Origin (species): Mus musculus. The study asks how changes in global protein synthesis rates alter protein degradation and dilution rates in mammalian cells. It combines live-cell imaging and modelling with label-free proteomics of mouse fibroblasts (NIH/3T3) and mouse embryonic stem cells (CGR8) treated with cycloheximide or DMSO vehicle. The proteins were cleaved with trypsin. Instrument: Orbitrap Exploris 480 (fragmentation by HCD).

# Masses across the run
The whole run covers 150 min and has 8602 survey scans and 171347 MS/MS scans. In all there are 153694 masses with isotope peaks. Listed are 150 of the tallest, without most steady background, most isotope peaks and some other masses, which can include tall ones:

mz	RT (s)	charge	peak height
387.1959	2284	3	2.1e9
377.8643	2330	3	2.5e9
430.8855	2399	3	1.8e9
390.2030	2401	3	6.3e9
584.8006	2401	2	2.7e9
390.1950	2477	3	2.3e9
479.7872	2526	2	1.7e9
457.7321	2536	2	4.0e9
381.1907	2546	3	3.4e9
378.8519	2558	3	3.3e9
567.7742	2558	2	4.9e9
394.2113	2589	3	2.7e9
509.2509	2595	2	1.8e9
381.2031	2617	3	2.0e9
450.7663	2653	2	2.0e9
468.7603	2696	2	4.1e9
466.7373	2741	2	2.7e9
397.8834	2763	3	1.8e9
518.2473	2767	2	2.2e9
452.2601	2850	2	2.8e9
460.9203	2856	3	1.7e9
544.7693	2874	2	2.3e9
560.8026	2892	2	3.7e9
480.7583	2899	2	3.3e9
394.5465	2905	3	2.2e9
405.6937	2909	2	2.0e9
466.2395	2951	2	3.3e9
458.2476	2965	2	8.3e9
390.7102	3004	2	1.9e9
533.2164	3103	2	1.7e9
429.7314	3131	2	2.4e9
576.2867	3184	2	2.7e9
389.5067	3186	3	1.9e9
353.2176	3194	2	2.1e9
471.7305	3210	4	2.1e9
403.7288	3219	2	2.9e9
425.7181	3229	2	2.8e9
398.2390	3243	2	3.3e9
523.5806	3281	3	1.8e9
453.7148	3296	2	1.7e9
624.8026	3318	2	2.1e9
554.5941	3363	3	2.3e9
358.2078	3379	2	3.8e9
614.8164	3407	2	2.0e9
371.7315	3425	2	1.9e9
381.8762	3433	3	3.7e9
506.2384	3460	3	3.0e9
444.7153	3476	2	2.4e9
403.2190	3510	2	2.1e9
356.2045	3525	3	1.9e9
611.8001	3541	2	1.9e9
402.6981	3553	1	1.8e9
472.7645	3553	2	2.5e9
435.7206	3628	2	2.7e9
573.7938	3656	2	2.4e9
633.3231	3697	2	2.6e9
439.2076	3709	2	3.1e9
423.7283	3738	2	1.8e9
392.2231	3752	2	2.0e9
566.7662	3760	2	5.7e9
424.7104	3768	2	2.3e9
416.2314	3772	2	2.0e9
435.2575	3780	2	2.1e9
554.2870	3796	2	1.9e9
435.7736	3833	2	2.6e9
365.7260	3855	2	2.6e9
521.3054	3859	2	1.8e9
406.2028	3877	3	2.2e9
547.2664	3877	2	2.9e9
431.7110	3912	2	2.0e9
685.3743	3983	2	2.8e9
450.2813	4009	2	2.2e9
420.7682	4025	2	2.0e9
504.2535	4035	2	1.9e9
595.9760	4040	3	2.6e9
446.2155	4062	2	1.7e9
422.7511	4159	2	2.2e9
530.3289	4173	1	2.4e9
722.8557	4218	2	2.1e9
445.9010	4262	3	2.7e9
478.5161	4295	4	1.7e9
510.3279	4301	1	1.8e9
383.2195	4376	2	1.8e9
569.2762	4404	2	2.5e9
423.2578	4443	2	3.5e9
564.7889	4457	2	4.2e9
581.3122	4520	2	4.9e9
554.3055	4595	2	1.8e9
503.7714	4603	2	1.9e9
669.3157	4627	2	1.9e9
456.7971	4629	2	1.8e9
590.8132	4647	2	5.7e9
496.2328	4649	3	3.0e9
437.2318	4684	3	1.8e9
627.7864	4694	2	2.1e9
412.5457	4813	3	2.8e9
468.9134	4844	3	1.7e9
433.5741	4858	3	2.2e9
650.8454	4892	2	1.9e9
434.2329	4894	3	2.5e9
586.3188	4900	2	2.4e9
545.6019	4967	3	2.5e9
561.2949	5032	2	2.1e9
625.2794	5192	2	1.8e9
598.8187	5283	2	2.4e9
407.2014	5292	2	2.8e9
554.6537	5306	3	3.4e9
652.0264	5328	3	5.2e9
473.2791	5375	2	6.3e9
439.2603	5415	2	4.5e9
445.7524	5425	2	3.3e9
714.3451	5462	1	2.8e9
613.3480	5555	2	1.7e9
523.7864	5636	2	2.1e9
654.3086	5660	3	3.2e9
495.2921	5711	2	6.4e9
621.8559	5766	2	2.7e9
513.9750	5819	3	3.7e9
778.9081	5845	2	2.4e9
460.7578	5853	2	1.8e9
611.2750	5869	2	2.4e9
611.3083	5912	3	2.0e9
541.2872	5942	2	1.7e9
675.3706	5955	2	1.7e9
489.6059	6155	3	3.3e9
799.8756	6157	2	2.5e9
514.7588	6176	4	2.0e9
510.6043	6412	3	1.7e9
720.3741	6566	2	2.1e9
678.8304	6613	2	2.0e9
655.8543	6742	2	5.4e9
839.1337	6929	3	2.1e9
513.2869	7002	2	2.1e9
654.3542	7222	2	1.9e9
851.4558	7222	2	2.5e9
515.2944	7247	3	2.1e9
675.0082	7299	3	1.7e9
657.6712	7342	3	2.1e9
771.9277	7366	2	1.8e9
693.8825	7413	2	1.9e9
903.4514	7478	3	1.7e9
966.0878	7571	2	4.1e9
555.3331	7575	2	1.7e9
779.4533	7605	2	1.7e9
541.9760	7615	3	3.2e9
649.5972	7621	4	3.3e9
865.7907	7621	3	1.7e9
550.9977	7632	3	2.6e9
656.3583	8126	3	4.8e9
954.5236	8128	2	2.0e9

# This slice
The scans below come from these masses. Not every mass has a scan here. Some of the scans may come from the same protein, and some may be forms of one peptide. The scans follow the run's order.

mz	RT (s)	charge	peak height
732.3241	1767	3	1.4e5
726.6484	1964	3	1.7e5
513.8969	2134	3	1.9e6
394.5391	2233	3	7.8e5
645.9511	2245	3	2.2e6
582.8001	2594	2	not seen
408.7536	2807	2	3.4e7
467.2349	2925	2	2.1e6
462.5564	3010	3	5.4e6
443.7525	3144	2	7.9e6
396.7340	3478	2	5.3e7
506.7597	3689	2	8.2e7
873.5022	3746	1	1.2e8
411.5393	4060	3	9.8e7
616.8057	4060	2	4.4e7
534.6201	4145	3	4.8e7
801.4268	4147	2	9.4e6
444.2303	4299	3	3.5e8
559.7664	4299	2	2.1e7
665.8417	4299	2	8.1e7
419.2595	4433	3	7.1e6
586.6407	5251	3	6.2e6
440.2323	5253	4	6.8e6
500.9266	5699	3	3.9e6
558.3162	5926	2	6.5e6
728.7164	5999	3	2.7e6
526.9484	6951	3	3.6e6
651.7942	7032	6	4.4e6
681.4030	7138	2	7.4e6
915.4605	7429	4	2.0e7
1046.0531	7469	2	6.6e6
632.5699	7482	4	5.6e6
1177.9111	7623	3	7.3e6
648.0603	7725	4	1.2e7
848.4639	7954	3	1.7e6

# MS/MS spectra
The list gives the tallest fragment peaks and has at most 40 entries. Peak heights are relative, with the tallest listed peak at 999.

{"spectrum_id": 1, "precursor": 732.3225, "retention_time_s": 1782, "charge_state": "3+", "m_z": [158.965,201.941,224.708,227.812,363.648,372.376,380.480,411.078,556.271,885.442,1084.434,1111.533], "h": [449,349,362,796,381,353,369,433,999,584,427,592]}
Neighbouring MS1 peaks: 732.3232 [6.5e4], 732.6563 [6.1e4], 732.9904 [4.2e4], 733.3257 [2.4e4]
Candidates, best first:
1. QDHQSSQSGEPESQEKEHK (uncertain)
Assignments:
y9++ 556.27
y7 885.44
b10 1084.43
y9 1111.53

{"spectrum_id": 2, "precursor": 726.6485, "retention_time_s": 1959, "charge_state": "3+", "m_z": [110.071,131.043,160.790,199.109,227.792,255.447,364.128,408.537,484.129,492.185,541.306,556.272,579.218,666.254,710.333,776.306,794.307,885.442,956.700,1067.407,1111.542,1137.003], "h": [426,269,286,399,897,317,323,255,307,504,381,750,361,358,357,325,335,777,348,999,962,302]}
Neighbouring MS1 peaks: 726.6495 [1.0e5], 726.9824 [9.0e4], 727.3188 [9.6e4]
Candidates, best first:
1. (pyro)-QDHQSSQSGEPESQEKEHK (probable)
Assignments:
immonium H 110.07
b3 364.13
b4 492.19
y4 541.31
y9++ 556.27
b5 579.22
b6 666.25
b7-H2O 776.31
b7 794.31
y7 885.44
b10 1067.41
y9 1111.54

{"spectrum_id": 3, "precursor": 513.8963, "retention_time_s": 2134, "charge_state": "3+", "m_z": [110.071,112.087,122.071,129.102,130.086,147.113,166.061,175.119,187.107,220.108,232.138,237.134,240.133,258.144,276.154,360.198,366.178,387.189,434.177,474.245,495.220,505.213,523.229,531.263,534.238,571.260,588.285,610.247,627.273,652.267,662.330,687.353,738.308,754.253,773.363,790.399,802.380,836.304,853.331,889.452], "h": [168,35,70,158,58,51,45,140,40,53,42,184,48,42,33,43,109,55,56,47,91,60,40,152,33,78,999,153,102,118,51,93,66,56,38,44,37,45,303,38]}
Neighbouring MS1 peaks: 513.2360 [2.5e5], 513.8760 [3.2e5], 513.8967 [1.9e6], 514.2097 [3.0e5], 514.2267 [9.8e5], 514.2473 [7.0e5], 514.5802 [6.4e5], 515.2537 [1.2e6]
Candidates, best first:
1. VHEEDQDVGGNQGR (secure)
Assignments:
immonium H 110.07
immonium R-NH3 112.09
y1 175.12
y2 232.14
b2 237.13
y3 360.20
b3 366.18
y4 474.25
b4 495.22
b9++ 505.21
y5 531.26
y6-NH3 571.26
y6 588.29
b5 610.25
y7 687.35
b6 738.31
y8 802.38
b7-NH3 836.30
b7 853.33

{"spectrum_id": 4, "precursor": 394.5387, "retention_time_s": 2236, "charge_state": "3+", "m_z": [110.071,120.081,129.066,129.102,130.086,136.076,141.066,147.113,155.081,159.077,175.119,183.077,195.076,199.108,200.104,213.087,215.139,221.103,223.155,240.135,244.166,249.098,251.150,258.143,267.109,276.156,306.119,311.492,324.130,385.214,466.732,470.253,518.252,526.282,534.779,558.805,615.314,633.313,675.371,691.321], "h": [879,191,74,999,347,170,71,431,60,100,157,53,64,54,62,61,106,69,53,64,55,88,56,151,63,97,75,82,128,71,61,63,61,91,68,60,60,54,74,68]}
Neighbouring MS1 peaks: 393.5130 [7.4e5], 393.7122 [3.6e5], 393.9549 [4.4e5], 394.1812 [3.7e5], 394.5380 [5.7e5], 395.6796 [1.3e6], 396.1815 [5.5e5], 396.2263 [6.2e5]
Candidates, best first:
1. KEYKEDLEK (secure)
Assignments:
y1-H2O 129.10
y1-NH3 130.09
immonium Y 136.08
y1 147.11
b2-H2O 240.14
b2 258.14
y2 276.16
b8++ 518.25
y5 633.31

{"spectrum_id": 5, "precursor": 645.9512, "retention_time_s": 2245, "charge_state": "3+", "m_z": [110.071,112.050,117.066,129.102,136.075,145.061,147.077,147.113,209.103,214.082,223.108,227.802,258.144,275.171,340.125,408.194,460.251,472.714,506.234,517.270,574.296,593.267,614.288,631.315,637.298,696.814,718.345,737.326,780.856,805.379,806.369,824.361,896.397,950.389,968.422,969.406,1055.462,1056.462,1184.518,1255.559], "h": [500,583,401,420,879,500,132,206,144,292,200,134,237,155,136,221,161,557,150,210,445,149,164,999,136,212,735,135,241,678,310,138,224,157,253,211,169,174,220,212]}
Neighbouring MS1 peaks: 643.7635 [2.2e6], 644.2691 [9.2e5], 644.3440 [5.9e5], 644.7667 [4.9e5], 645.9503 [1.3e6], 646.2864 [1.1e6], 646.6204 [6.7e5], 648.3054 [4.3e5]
Candidates, best first:
1. GSSGSPAHAESYSSGGGGQQK (secure)
Assignments:
immonium H 110.07
a2 117.07
y1-H2O 129.10
immonium Y 136.08
b2 145.06
y1 147.11
internal AH 209.10
b3-H2O 214.08
y2-NH3 258.14
y2 275.17
y4 460.25
internal PAHAE 506.23
y5 517.27
y6 574.30
internal PAHAES 593.27
y7-NH3 614.29
y7 631.32
y14++ 696.81
y8 718.35
y16++ 780.86
y9 805.38
y19++ 896.40
b11-H2O 950.39
precursor++ 968.42
y12 1184.52
y13 1255.56

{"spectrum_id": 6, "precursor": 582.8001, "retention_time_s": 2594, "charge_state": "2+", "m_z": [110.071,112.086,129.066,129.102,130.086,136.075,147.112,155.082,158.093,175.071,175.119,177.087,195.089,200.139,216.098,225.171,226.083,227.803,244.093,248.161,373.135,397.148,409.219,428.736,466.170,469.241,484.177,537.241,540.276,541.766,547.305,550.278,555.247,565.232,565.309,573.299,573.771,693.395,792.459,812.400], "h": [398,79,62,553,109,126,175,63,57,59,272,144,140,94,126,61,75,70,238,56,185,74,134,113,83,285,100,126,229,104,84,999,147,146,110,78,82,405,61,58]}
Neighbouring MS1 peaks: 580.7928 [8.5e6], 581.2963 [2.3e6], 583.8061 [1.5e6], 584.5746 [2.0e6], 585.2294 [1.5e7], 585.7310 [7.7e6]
Candidates, best first:
1. NEEVPGYTKK (probable)
Assignments:
y1-H2O 129.10
y1-NH3 130.09
immonium Y 136.08
y1 147.11
a2 216.10
b2-H2O 226.08
b2 244.09
b3 373.14
y6 693.40
y7 792.46

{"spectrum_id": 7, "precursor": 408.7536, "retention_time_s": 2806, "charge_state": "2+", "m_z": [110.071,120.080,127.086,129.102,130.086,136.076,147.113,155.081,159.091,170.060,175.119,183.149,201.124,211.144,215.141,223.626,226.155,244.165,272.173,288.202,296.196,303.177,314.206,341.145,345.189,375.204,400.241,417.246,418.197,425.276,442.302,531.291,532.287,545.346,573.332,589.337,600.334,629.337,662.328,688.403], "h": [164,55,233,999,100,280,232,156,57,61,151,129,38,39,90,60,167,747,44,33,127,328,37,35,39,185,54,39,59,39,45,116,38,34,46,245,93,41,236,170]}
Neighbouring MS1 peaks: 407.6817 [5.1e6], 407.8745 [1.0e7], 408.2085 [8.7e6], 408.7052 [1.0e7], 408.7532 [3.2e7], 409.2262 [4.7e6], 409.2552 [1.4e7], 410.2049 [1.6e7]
Candidates, best first:
1. KTMLVPK (outside chance)
2. KSIMLPK (outside chance)
3. KSILMPK (outside chance)
Assignments for the leading candidate:
y1-H2O 129.10
y1-NH3 130.09
y1 147.11
y2-H2O 226.16
y2 244.17
precursor-NH3++ 400.24
a5 545.35
b5 573.33
y6 688.40

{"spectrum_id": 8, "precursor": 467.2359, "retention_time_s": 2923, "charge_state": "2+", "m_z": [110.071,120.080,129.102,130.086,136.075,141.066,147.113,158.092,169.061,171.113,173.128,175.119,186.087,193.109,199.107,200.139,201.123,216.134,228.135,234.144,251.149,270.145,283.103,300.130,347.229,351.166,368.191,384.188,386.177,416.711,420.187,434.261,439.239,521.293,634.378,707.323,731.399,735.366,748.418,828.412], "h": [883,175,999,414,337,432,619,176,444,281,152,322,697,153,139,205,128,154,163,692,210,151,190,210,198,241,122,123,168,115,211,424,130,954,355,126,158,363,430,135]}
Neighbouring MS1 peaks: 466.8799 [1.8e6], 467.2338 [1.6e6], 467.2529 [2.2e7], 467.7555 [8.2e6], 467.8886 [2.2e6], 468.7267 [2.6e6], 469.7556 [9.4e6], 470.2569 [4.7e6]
Candidates, best first:
1. SNASEPLSK as its M+1 isotope (outside chance)
2. LSSDLNER (outside chance)
The fragments do not clearly separate these candidates.
Assignments for the leading candidate:
y1-H2O 129.10
y1-NH3 130.09
y1 147.11
y2-H2O 216.13
y2 234.14
y3 347.23
y7 731.40
y8-NH3 828.41

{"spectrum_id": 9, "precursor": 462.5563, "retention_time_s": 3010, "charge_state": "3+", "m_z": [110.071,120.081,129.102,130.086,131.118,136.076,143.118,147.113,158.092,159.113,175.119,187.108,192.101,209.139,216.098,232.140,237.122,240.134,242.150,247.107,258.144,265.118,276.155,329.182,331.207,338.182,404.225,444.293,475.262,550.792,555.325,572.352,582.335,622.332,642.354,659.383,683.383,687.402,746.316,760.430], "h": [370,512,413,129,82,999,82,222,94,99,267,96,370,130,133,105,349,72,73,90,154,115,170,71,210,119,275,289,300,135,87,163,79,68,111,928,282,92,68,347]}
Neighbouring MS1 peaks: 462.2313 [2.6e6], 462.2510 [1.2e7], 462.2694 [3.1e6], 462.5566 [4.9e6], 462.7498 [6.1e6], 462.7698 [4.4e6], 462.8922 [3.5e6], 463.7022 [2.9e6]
Candidates, best first:
1. NAAHGPDTFASAAR (probable)
Assignments:
immonium H 110.07
immonium F 120.08
a2 158.09
y1 175.12
y4 404.23
y5 475.26
y6 622.33
b8-H2O 746.32
Probably mixed in: YTSQIVGR, 2+, precursor 462.25. Ions: y2 232.14, b2 265.12, y3 331.21, y4 444.29, y5 572.35, y6 659.38, y7 760.43

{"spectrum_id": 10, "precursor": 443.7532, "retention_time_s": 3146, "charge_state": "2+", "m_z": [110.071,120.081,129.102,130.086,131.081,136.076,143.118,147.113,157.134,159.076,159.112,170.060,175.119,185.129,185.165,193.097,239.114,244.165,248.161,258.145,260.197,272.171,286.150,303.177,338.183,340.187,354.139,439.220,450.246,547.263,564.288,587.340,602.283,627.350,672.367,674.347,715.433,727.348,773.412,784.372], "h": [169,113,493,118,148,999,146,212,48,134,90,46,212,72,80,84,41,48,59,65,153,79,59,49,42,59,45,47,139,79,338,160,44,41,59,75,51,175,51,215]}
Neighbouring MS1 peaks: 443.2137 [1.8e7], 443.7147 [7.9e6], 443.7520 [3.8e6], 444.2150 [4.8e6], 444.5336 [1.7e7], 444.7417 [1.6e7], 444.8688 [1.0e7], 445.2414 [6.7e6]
Candidates, best first:
1. ITGTIPER (probable)
2. SALGPNVTK (outside chance)
The fragments do not clearly separate these candidates.
Assignments for the leading candidate:
y1 175.12
a3 244.17
y2-H2O 286.15
y6 672.37
y7 773.41
Probably mixed in: TGYNFQR, 2+, precursor 443.21. Ions: b2 159.08, y2 303.18, y3 450.25, y4 564.29, y5 727.35, y6 784.37

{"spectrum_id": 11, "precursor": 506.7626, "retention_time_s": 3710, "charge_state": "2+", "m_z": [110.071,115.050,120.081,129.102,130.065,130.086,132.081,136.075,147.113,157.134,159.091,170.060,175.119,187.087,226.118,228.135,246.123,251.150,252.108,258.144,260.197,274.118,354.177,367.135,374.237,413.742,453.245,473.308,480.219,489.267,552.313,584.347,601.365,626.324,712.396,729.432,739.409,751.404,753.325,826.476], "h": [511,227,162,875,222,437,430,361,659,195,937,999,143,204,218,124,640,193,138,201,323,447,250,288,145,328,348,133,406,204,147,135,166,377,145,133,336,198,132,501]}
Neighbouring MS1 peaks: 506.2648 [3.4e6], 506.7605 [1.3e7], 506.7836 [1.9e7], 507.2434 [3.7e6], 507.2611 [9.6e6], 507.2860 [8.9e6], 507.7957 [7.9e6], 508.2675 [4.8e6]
Candidates, best first:
1. SWLHNDLK (secure)
Assignments:
immonium H 110.07
y1-H2O 129.10
y1-NH3 130.09
y1 147.11
immonium W 159.09
a2 246.12
y2 260.20
b2 274.12
internal HND 367.14
internal LHND 480.22
y4 489.27
y5 626.32
y6 739.41
b6 753.33

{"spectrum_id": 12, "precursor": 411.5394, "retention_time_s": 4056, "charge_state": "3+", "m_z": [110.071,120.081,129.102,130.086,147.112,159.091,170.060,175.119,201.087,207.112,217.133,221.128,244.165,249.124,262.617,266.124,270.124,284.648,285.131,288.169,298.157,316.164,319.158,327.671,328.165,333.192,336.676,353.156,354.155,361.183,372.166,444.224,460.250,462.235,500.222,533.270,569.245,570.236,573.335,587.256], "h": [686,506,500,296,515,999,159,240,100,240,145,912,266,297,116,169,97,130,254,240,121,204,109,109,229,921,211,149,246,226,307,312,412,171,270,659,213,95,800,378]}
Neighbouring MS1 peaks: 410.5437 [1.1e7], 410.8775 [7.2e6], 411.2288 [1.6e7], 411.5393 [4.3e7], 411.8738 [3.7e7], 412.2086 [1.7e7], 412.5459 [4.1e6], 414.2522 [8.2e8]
Candidates, best first:
1. SFHQSLAEWK (secure)
Assignments:
immonium H 110.07
immonium F 120.08
y1-H2O 129.10
y1-NH3 130.09
y1 147.11
immonium W 159.09
internal AE 201.09
a2 207.11
internal HQ 266.12
internal FH 285.13
y2-NH3 316.16
y2 333.19
internal HQS 353.16
b3-H2O 354.16
b3 372.17
y3-H2O 444.22
y3 462.24
b4 500.22
y4 533.27
b5-H2O 569.25
b5 587.26

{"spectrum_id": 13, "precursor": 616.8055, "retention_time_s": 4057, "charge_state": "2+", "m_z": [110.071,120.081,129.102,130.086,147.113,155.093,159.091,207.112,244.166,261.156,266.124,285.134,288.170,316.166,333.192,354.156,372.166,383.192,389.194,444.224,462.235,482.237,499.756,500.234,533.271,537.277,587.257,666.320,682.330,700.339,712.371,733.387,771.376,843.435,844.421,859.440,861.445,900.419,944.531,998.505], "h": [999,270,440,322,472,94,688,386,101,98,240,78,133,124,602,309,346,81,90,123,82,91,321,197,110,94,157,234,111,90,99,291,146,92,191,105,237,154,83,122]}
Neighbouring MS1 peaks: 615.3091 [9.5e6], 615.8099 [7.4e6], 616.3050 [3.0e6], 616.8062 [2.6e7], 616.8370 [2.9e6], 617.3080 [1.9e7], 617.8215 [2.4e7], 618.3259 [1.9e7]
Same neutral mass as scan 12, at another charge and at about the same time. Recurring here: scan 12's b3, b5, y1, y2, y3 and y4.
Candidates, best first:
1. SFHQSLAEWK (secure)
Assignments:
immonium H 110.07
immonium F 120.08
y1-H2O 129.10
y1-NH3 130.09
y1 147.11
immonium W 159.09
a2 207.11
internal HQ 266.12
internal FH 285.13
y2-NH3 316.17
y2 333.19
b3-H2O 354.16
b3 372.17
y3-H2O 444.22
y3 462.24
y8++ 499.76
y4 533.27
b5 587.26
b6-H2O 682.33
b6 700.34
y6 733.39
b7 771.38
y7-H2O 843.44
y7-NH3 844.42
y7 861.45
b8 900.42
y8 998.51

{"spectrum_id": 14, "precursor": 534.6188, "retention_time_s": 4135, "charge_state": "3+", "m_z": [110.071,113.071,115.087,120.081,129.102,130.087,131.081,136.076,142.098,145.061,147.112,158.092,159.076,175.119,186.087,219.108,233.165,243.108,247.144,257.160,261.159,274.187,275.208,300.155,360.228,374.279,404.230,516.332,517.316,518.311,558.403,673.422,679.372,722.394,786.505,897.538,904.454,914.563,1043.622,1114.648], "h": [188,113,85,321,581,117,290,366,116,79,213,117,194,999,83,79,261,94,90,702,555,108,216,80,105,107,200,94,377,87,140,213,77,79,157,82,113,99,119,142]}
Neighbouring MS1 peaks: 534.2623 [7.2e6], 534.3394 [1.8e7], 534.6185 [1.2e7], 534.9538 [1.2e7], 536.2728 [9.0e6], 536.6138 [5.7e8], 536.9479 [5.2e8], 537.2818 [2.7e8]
Candidates, best first:
1. ASSGGQAEQLDALVKK (secure)
Assignments:
y1-H2O 129.10
y1-NH3 130.09
a2 131.08
y1 147.11
b2 159.08
internal GGQ 243.11
y2 275.21
internal LDA 300.16
y3 374.28
y5 558.40
y6 673.42
y14++ 722.39
y7 786.51
y8-NH3 897.54
y8 914.56
y9 1043.62
y10 1114.65

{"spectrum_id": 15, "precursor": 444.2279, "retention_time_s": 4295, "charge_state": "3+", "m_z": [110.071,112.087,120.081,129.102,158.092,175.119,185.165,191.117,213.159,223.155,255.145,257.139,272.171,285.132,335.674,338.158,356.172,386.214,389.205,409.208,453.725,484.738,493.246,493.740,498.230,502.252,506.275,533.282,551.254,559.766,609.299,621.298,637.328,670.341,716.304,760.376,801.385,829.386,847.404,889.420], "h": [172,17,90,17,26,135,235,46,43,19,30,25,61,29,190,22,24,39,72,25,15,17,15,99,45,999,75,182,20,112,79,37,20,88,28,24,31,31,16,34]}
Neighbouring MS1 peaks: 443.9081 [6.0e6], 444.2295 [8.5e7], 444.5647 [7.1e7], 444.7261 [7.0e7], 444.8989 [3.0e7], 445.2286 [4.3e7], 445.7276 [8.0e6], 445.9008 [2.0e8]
Candidates, best first:
1. LVDPERDMSLR (probable)
Assignments:
immonium R-NH3 112.09
y1-NH3 158.09
y1 175.12
a2 185.17
b2 213.16
y6++ 389.21
y7++ 453.73
y8-H2O++ 493.25
y8-NH3++ 493.74
internal DPER 498.23
y8++ 502.25
y4 506.28
y9-NH3++ 551.25
y9++ 559.77
y10++ 609.30
y5 621.30
internal PERDMS 716.30
y6-NH3 760.38
y7-NH3 889.42

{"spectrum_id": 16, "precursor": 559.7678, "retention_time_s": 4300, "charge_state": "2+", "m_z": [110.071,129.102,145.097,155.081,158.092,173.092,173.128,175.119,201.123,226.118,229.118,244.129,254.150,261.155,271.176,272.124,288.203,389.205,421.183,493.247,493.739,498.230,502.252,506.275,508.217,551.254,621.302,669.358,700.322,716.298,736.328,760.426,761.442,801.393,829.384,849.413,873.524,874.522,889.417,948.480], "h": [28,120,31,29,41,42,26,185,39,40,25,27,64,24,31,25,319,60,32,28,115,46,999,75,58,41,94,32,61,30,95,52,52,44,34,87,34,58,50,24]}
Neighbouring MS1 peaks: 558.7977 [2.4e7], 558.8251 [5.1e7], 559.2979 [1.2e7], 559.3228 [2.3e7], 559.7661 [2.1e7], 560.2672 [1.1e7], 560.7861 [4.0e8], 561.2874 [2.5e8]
Compared with scan 15, the neutral mass is about 212.14 Da lighter. The two peak together, so the shorter may have broken off the longer in the ion source. The peaks in common include scan 15's y1, y4, y5, y6++ and y8++.
Candidates, best first:
1. DPERDMSLR (secure)
Assignments:
y1-NH3 158.09
internal SL-CO 173.13
y1 175.12
internal SL 201.12
y2-NH3 271.18
y2 288.20
y6++ 389.21
y8-H2O++ 493.25
y8-NH3++ 493.74
b4 498.23
y8++ 502.25
y4 506.28
precursor-NH3++ 551.25
y5 621.30
internal PERDMS 716.30
y7-NH3 889.42

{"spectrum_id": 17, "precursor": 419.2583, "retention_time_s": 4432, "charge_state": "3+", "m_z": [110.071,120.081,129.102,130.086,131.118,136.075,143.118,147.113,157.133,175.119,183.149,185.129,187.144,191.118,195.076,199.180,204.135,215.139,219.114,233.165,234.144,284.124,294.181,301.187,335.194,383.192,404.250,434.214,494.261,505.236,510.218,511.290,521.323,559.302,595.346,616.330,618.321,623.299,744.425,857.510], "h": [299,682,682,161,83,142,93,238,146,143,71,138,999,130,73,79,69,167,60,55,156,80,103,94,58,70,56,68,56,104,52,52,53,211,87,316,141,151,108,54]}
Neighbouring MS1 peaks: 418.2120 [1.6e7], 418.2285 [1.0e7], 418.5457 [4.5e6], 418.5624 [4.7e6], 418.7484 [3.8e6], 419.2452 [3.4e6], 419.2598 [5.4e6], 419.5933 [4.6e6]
Candidates, best first:
1. TLALIKPDAVSK (secure)
Assignments:
y1-H2O 129.10
y1-NH3 130.09
y1 147.11
a2 187.14
b2 215.14
y2 234.14
internal PDA 284.12
internal PDAV 383.19
y4 404.25
y10++ 521.32
y6 616.33
y7 744.43
y8 857.51

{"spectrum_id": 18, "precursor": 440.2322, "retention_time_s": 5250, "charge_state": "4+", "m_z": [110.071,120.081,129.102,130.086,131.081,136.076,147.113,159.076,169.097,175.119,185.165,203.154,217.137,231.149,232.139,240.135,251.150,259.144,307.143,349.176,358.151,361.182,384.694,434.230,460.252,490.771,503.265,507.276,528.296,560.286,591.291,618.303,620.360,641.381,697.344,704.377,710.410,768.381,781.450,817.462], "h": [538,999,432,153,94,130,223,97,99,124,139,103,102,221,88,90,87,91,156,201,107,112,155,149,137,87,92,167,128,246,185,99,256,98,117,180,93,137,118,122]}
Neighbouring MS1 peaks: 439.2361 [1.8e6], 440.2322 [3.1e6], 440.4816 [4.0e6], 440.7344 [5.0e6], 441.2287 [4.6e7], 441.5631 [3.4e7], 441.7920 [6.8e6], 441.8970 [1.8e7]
Candidates, best first:
1. EKLEFMLVAHGPVC(cam)K (secure)
Assignments:
immonium H 110.07
immonium F 120.08
y1-H2O 129.10
y1-NH3 130.09
y1 147.11
b2-H2O 240.14
y2 307.14
y6++ 349.18
y7++ 384.69
y8++ 434.23
y9++ 490.77
y4 503.27
y5 560.29
y6 697.34
y7 768.38
Probably mixed in: FGYHIIMVEGR, 3+, precursor 441.23. Ions: y1 175.12, y2 232.14, y3 361.18, y4 460.25, y5 591.29, b5 618.30, y6 704.38, y7 817.46

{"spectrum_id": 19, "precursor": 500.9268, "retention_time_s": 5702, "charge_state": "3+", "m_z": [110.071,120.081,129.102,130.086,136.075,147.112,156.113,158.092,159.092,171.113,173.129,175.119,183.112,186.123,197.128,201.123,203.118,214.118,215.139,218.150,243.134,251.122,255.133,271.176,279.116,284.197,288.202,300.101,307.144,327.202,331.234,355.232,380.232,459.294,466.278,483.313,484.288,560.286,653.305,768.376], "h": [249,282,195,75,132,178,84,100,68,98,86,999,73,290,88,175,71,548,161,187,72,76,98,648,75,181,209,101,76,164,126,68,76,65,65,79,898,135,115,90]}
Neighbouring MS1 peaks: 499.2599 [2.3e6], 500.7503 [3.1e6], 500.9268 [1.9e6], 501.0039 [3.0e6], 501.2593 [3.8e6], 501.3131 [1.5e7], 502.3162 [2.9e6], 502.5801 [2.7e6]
Relative to scan 18, the neutral mass is about 257.14 Da lighter. The peaks in common include that scan's y1, y2, y5 and y7.
Candidates, best first:
1. LEFMLVAHGPVC(cam)K (probable)
Assignments:
immonium H 110.07
immonium F 120.08
y1-H2O 129.10
y1-NH3 130.09
y1 147.11
a2 215.14
b2 243.13
y2 307.14
y5 560.29
y7 768.38

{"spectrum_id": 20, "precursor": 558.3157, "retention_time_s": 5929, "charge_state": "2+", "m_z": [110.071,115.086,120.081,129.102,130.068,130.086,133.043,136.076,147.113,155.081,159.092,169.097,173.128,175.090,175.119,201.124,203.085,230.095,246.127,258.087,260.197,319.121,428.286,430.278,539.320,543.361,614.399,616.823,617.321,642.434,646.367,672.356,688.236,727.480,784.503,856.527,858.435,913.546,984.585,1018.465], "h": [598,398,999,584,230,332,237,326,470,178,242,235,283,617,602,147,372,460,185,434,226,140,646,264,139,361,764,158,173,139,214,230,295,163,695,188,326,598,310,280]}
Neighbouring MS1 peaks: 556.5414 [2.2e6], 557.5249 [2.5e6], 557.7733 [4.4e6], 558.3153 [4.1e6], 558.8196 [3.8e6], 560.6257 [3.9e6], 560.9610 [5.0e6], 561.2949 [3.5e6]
Candidates, best first:
1. MAEGLALALAR (secure)
Assignments:
a2 175.09
y1 175.12
b2 203.09
y4 430.28
y5 543.36
y6 614.40
y7 727.48
y8 784.50
y9 913.55
y10 984.59

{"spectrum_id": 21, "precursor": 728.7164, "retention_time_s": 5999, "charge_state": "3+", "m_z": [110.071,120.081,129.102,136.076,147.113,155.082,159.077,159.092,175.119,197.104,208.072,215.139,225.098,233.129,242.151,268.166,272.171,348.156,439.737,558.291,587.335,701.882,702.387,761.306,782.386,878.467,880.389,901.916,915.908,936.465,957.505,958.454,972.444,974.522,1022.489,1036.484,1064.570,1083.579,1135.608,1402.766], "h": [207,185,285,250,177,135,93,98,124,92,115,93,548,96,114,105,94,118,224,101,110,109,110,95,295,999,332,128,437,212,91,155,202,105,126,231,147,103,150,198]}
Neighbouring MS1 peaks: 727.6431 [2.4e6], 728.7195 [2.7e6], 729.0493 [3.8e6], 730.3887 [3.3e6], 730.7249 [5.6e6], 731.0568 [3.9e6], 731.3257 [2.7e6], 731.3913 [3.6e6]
Candidates, best first:
1. SHPYSPLPGLASVPGHMALPR (probable)
Assignments:
immonium H 110.07
immonium Y 136.08
internal PG 155.08
internal AS 159.08
y1 175.12
a2 197.10
b2 225.10
internal GLA 242.15
internal LPG 268.17
y2 272.17
internal PYS 348.16
y8++ 439.74
internal PYSPL 558.29
y5 587.34
y14++ 701.88
y14++ 13C 702.39
b7 782.39
y8 878.47
b9 936.47
y10 1064.57
y11 1135.61
y14 1402.77

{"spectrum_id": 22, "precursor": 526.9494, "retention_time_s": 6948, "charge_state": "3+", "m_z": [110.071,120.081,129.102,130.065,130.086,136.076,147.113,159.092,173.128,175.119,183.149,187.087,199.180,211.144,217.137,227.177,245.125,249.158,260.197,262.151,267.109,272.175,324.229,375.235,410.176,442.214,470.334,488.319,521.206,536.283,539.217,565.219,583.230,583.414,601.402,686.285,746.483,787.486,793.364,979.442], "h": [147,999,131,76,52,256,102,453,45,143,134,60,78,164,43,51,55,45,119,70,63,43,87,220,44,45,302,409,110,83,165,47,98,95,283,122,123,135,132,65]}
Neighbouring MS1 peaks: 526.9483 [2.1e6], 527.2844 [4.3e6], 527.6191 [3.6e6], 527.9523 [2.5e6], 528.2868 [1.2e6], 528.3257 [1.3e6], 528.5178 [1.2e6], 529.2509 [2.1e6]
Candidates, best first:
1. EHGSQFFYLPIIK (secure)
Assignments:
immonium H 110.07
immonium F 120.08
y1-H2O 129.10
y1-NH3 130.09
immonium Y 136.08
y1 147.11
internal LP-CO 183.15
internal II-CO 199.18
internal LP 211.14
internal II 227.18
y2 260.20
b2 267.11
internal LPI 324.23
internal HGSQ 410.18
y4 470.33
b5-H2O 521.21
b5 539.22
y5 583.41
b6 686.29
y6 746.48

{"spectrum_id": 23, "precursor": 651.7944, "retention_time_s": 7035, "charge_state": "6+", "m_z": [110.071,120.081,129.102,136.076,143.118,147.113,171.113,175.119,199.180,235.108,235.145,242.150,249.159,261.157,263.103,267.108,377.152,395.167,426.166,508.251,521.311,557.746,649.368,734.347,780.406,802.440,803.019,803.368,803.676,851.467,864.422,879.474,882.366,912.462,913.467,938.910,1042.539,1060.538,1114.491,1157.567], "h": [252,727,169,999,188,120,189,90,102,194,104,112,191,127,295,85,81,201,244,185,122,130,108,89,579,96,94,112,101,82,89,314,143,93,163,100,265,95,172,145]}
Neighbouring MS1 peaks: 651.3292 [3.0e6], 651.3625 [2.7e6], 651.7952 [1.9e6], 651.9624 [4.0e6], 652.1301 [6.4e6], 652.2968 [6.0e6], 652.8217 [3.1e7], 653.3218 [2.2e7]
Candidates, best first:
1. EHQIPEFDNLYLDMNGIIHQC(cam)SHPNDDDVHFR (probable)
Assignments:
immonium H 110.07
immonium F 120.08
immonium Y 136.08
internal GI-CO 143.12
internal GI 171.11
y1 175.12
internal FD-CO 235.11
internal QI 242.15
internal FD 263.10
b2 267.11
b3-H2O 377.15
b3 395.17
b4 508.25
y9++ 557.75
b6 734.35
y20+++ 803.02
y14++ 882.37
y15++ 938.91
y9 1114.49

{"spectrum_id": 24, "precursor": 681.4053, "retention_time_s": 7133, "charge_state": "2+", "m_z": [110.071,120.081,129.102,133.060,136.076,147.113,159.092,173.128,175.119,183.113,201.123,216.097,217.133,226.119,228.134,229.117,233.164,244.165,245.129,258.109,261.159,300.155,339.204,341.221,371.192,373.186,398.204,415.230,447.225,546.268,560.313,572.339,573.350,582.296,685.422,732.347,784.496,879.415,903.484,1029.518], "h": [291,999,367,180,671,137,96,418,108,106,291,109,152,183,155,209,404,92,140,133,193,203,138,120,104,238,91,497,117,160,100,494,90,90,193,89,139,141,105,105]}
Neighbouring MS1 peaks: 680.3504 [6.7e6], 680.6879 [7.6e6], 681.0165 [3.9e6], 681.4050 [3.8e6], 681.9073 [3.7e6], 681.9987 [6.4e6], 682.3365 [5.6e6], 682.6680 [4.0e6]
Candidates, best first:
1. SLYTLVLPQISK (probable)
Assignments:
y1-H2O 129.10
immonium Y 136.08
y1 147.11
a2 173.13
b2-H2O 183.11
b2 201.12
internal LPQ 339.20
b4-H2O 447.23
y5 572.34
y6 685.42
y7 784.50

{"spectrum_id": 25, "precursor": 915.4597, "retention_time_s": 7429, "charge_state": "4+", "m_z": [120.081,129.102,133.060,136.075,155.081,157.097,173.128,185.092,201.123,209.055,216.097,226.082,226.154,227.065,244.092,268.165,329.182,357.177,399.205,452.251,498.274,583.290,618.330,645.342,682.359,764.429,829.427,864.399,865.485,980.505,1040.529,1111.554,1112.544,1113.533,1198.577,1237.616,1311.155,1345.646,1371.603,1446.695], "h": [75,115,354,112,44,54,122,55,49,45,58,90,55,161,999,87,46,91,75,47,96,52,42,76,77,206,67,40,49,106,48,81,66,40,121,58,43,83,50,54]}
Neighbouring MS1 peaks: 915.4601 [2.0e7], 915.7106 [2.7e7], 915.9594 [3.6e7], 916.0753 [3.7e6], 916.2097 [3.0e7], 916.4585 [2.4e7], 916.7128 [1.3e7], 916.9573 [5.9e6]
Candidates, best first:
1. DQIPSPGLMVFPKPQTALEYTFSMSEPQTYKK (probable)
Assignments:
immonium F 120.08
y1-H2O 129.10
immonium Y 136.08
internal PG 155.08
internal PS-CO 157.10
internal PS 185.09
a2 216.10
b2-H2O 226.08
internal PK 226.15
b2-NH3 227.07
b2 244.09
internal PGL 268.17
a3 329.18
b3 357.18
internal PGLM 399.21
internal PSPGL 452.25
internal PGLMV 498.27
internal PSPGLM 583.29
internal PGLMVF 645.34
y6 764.43
y8 980.51
y9 1111.55
y10 1198.58
y21++ 1237.62
y22++ 1311.16
y11 1345.65
y12 1446.70

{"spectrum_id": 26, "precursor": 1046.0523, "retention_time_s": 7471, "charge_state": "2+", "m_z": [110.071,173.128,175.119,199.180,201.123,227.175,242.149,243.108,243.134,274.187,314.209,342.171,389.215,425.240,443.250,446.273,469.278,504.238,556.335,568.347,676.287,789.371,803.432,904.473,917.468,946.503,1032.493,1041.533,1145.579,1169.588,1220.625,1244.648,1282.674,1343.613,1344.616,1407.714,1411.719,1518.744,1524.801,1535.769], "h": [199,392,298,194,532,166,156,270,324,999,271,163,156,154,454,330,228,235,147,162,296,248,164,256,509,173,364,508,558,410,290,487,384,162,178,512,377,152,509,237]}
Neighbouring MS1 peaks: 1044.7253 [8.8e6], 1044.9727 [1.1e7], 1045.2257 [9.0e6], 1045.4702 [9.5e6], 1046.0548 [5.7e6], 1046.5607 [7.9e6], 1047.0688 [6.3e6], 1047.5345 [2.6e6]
Candidates, best first:
1. TVLELQYVLDKLGDDDVR (secure)
Assignments:
a2 173.13
y1 175.12
b2 201.12
internal LQ 242.15
internal LE 243.13
y2 274.19
b3 314.21
y3 389.22
b4-H2O 425.24
b4 443.25
y4 504.24
b5 556.34
y6 676.29
y7 789.37
y8 917.47
y9 1032.49
y10 1145.58
y11 1244.65
y12 1407.71
y13-NH3 1518.74
y13 1535.77

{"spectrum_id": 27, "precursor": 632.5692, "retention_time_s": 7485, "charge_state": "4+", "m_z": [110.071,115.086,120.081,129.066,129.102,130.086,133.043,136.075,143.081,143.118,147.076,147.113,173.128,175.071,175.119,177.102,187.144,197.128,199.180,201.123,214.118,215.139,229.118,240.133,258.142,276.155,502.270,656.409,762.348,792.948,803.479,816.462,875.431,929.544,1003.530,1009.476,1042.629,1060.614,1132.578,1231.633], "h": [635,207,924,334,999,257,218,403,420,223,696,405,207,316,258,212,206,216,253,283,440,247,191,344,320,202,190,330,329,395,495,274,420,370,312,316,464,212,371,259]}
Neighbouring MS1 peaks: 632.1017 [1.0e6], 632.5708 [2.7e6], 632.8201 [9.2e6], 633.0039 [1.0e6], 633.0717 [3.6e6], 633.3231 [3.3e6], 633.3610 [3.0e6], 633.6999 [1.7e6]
Candidates, best first:
1. SSC(cam)DLHILDAAIVEKIEEEVEK (probable)
Assignments:
immonium H 110.07
y1-H2O 129.10
y1-NH3 130.09
immonium C(cam) 133.04
a2 147.08
y1 147.11
b2 175.07
y2-H2O 258.14
y2 276.16
y8++ 502.27
y6 762.35
y7 875.43
y8 1003.53
y9 1132.58
y10 1231.63

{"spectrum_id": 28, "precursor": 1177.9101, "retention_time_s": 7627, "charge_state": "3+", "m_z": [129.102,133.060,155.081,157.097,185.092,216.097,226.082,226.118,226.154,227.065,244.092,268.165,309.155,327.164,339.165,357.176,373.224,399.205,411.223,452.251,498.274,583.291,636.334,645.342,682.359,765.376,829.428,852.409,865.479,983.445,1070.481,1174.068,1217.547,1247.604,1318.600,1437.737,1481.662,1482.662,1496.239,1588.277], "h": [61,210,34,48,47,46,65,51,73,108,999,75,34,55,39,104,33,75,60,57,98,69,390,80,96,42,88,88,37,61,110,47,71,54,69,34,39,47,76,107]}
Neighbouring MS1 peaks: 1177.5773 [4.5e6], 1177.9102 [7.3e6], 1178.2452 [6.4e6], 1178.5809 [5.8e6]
Relative to scan 25, the neutral mass is about 127.10 Da lighter. The peaks in common include that scan's b2 and b3. Moved by the same mass, divided by the ion's charge: that scan's y21++ to 1174.07 (y20++ here), y22++ to 1247.60 (y21++ here).
Candidates, best first:
1. DQIPSPGLMVFPKPQ(deam)TALEYTFSMSEPQTYK (favoured)
Assignments:
y1-H2O 129.10
internal PG 155.08
internal PS-CO 157.10
internal PS 185.09
a2 216.10
b2-H2O 226.08
internal PQ 226.12
internal PK 226.15
b2-NH3 227.07
b2 244.09
internal PGL 268.17
internal PQT-H2O 309.16
internal PQT 327.16
b3-H2O 339.17
b3 357.18
internal FPK 373.22
internal PGLM 399.21
y3 411.22
internal PKPQ(deam) 452.25
internal PGLMV 498.27
internal PSPGLM 583.29
y5 636.33
internal PGLMVF 645.34
y6 765.38
y7 852.41
y8 983.45
y9 1070.48
y20++ 1174.07
y10 1217.55
y21++ 1247.60
y11 1318.60
y12 1481.66
y12 13C 1482.66
y26++ 1496.24
y28++ 1588.28

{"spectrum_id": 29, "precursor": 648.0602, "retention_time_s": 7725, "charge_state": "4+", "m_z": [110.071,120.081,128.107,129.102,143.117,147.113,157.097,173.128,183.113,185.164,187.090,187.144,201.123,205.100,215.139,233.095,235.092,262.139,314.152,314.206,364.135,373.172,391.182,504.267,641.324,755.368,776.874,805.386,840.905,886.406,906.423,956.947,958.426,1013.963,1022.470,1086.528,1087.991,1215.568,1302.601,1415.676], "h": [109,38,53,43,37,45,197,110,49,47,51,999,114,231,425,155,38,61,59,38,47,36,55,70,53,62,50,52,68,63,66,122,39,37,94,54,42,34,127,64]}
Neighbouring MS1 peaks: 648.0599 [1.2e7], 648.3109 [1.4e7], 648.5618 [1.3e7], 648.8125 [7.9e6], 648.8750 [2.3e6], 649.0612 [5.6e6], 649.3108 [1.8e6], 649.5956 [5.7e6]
Candidates, best first:
1. TLVTMMTMAGHLSESLMNHLEDK (secure)
Assignments:
immonium H 110.07
y1-H2O 129.10
y1 147.11
internal VT-CO 173.13
internal VT-H2O 183.11
y3-H2O++ 187.09
a2 187.14
internal VT 201.12
internal TM-CO 205.10
b2 215.14
internal TM 233.10
y2 262.14
b3 314.21
internal TMM 364.14
y3-H2O 373.17
y3 391.18
y4 504.27
y5 641.32
y6 755.37
y13++ 776.87
y14++ 805.39
y15++ 840.91
y7 886.41
y16++ 906.42
y17++ 956.95
y18-NH3++ 1013.96
y18++ 1022.47
y9 1086.53
y19++ 1087.99
y10 1215.57
y11 1302.60
y12 1415.68

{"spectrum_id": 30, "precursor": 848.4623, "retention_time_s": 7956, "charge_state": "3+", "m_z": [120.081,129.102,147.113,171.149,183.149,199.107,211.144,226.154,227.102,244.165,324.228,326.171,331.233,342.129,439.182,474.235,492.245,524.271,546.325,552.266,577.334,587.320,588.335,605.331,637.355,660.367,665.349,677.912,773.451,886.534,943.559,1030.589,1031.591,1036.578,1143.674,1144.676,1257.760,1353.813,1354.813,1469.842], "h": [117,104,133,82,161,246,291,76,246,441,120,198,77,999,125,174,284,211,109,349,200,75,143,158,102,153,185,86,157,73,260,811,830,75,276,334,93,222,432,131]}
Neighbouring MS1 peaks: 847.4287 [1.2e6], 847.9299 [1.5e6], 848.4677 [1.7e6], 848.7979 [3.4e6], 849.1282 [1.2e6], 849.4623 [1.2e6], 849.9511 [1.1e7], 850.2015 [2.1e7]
Candidates, best first:
1. VVDSASPVDLLLLELYLENERR (uncertain)
2. MALASGPALRALAGSGRLGLGGYGTPK as its M+1 isotope (outside chance)
The fragments do not clearly separate these candidates.
Assignments for the leading candidate:
a2 171.15
y17++ 1036.58

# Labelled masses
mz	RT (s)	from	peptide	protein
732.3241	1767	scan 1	QDHQSSQSGEPESQEKEHK (uncertain)	Prpf38b, if the peptide is right
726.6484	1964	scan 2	(pyro)-QDHQSSQSGEPESQEKEHK	Prpf38b
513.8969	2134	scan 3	VHEEDQDVGGNQGR	Abcb6
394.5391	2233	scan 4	KEYKEDLEK	Paxbp1
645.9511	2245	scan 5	GSSGSPAHAESYSSGGGGQQK	Fosl2
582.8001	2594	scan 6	NEEVPGYTKK	Xrn1
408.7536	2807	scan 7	KTMLVPK (only a guess)	-
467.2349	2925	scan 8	SNASEPLSK as its M+1 isotope (only a guess)	-
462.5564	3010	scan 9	NAAHGPDTFASAAR	Nme7
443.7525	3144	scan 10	ITGTIPER	Kif13a
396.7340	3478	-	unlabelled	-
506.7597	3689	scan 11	SWLHNDLK	Ndufs1
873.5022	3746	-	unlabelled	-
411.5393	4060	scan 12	SFHQSLAEWK	Atp1b3
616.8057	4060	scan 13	SFHQSLAEWK	Atp1b3
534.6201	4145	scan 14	ASSGGQAEQLDALVKK	Glrx5
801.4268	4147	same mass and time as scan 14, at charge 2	ASSGGQAEQLDALVKK	Glrx5
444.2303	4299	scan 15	LVDPERDMSLR	Caprin1
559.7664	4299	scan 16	DPERDMSLR	Caprin1
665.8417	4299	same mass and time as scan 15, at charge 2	LVDPERDMSLR	Caprin1
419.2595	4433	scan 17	TLALIKPDAVSK	Nme7
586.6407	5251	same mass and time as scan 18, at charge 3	EKLEFMLVAHGPVC(cam)K	Fosl2
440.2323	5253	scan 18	EKLEFMLVAHGPVC(cam)K	Fosl2
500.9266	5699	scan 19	LEFMLVAHGPVC(cam)K	Fosl2
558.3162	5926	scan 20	MAEGLALALAR	Golga1
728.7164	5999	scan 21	SHPYSPLPGLASVPGHMALPR	Fosl2
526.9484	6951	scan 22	EHGSQFFYLPIIK	Kif13a
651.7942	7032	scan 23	EHQIPEFDNLYLDMNGIIHQC(cam)SHPNDDDVHFR	Xrn1
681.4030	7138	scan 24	SLYTLVLPQISK	Tbrg4
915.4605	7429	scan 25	DQIPSPGLMVFPKPQTALEYTFSMSEPQTYKK	Atp1b3
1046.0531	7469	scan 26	TVLELQYVLDKLGDDDVR	Caprin1
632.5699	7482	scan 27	SSC(cam)DLHILDAAIVEKIEEEVEK	Xrn1
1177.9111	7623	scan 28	DQIPSPGLMVFPKPQ(deam)TALEYTFSMSEPQTYK (uncertain)	Atp1b3, if the peptide is right
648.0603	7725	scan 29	TLVTMMTMAGHLSESLMNHLEDK	Tbrg4
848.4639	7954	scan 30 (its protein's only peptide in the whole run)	VVDSASPVDLLLLELYLENERR (uncertain)	Parp10, if the peptide is right (rests on one peptide)

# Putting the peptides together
- Scans 5, 18, 19 and 21: 4 peptides of Fos-related antigen 2 (Fosl2, P47930). These scans cover residues 15-35, 79-99 and 178-192 of its 326 residues.
- Scans 6, 23 and 27: 3 peptides of 5'-3' exoribonuclease 1 (Xrn1, P97789). These scans cover residues 23-54, 963-972 and 1045-1066 of its 1719 residues.
- Scans 9 and 17: 2 peptides of Nucleoside diphosphate kinase homolog 7 (Nme7, Q9QXL8). These scans cover residues 113-124 and 222-235 of its 395 residues.
- Scans 10 and 22: 2 peptides of Kinesin-like protein KIF13A (Kif13a, Q9EQW7). These scans cover residues 830-837 and 1193-1205 of its 1749 residues.
- Scans 12, 13 and 25: 2 peptides of Sodium/potassium-transporting ATPase subunit beta-3 (Atp1b3, P97370). These scans cover residues 8-17 and 74-105 of its 278 residues. Scan 28 may belong here too.
- Scans 15, 16 and 26: 3 peptides of Caprin-1 (Caprin1, Q60865). These scans cover residues 146-163 and 190-200 of its 707 residues.
- Scans 24 and 29: 2 peptides of FAST kinase domain-containing protein 4 (Tbrg4, Q91YM4). These scans cover residues 150-161 and 221-243 of its 630 residues.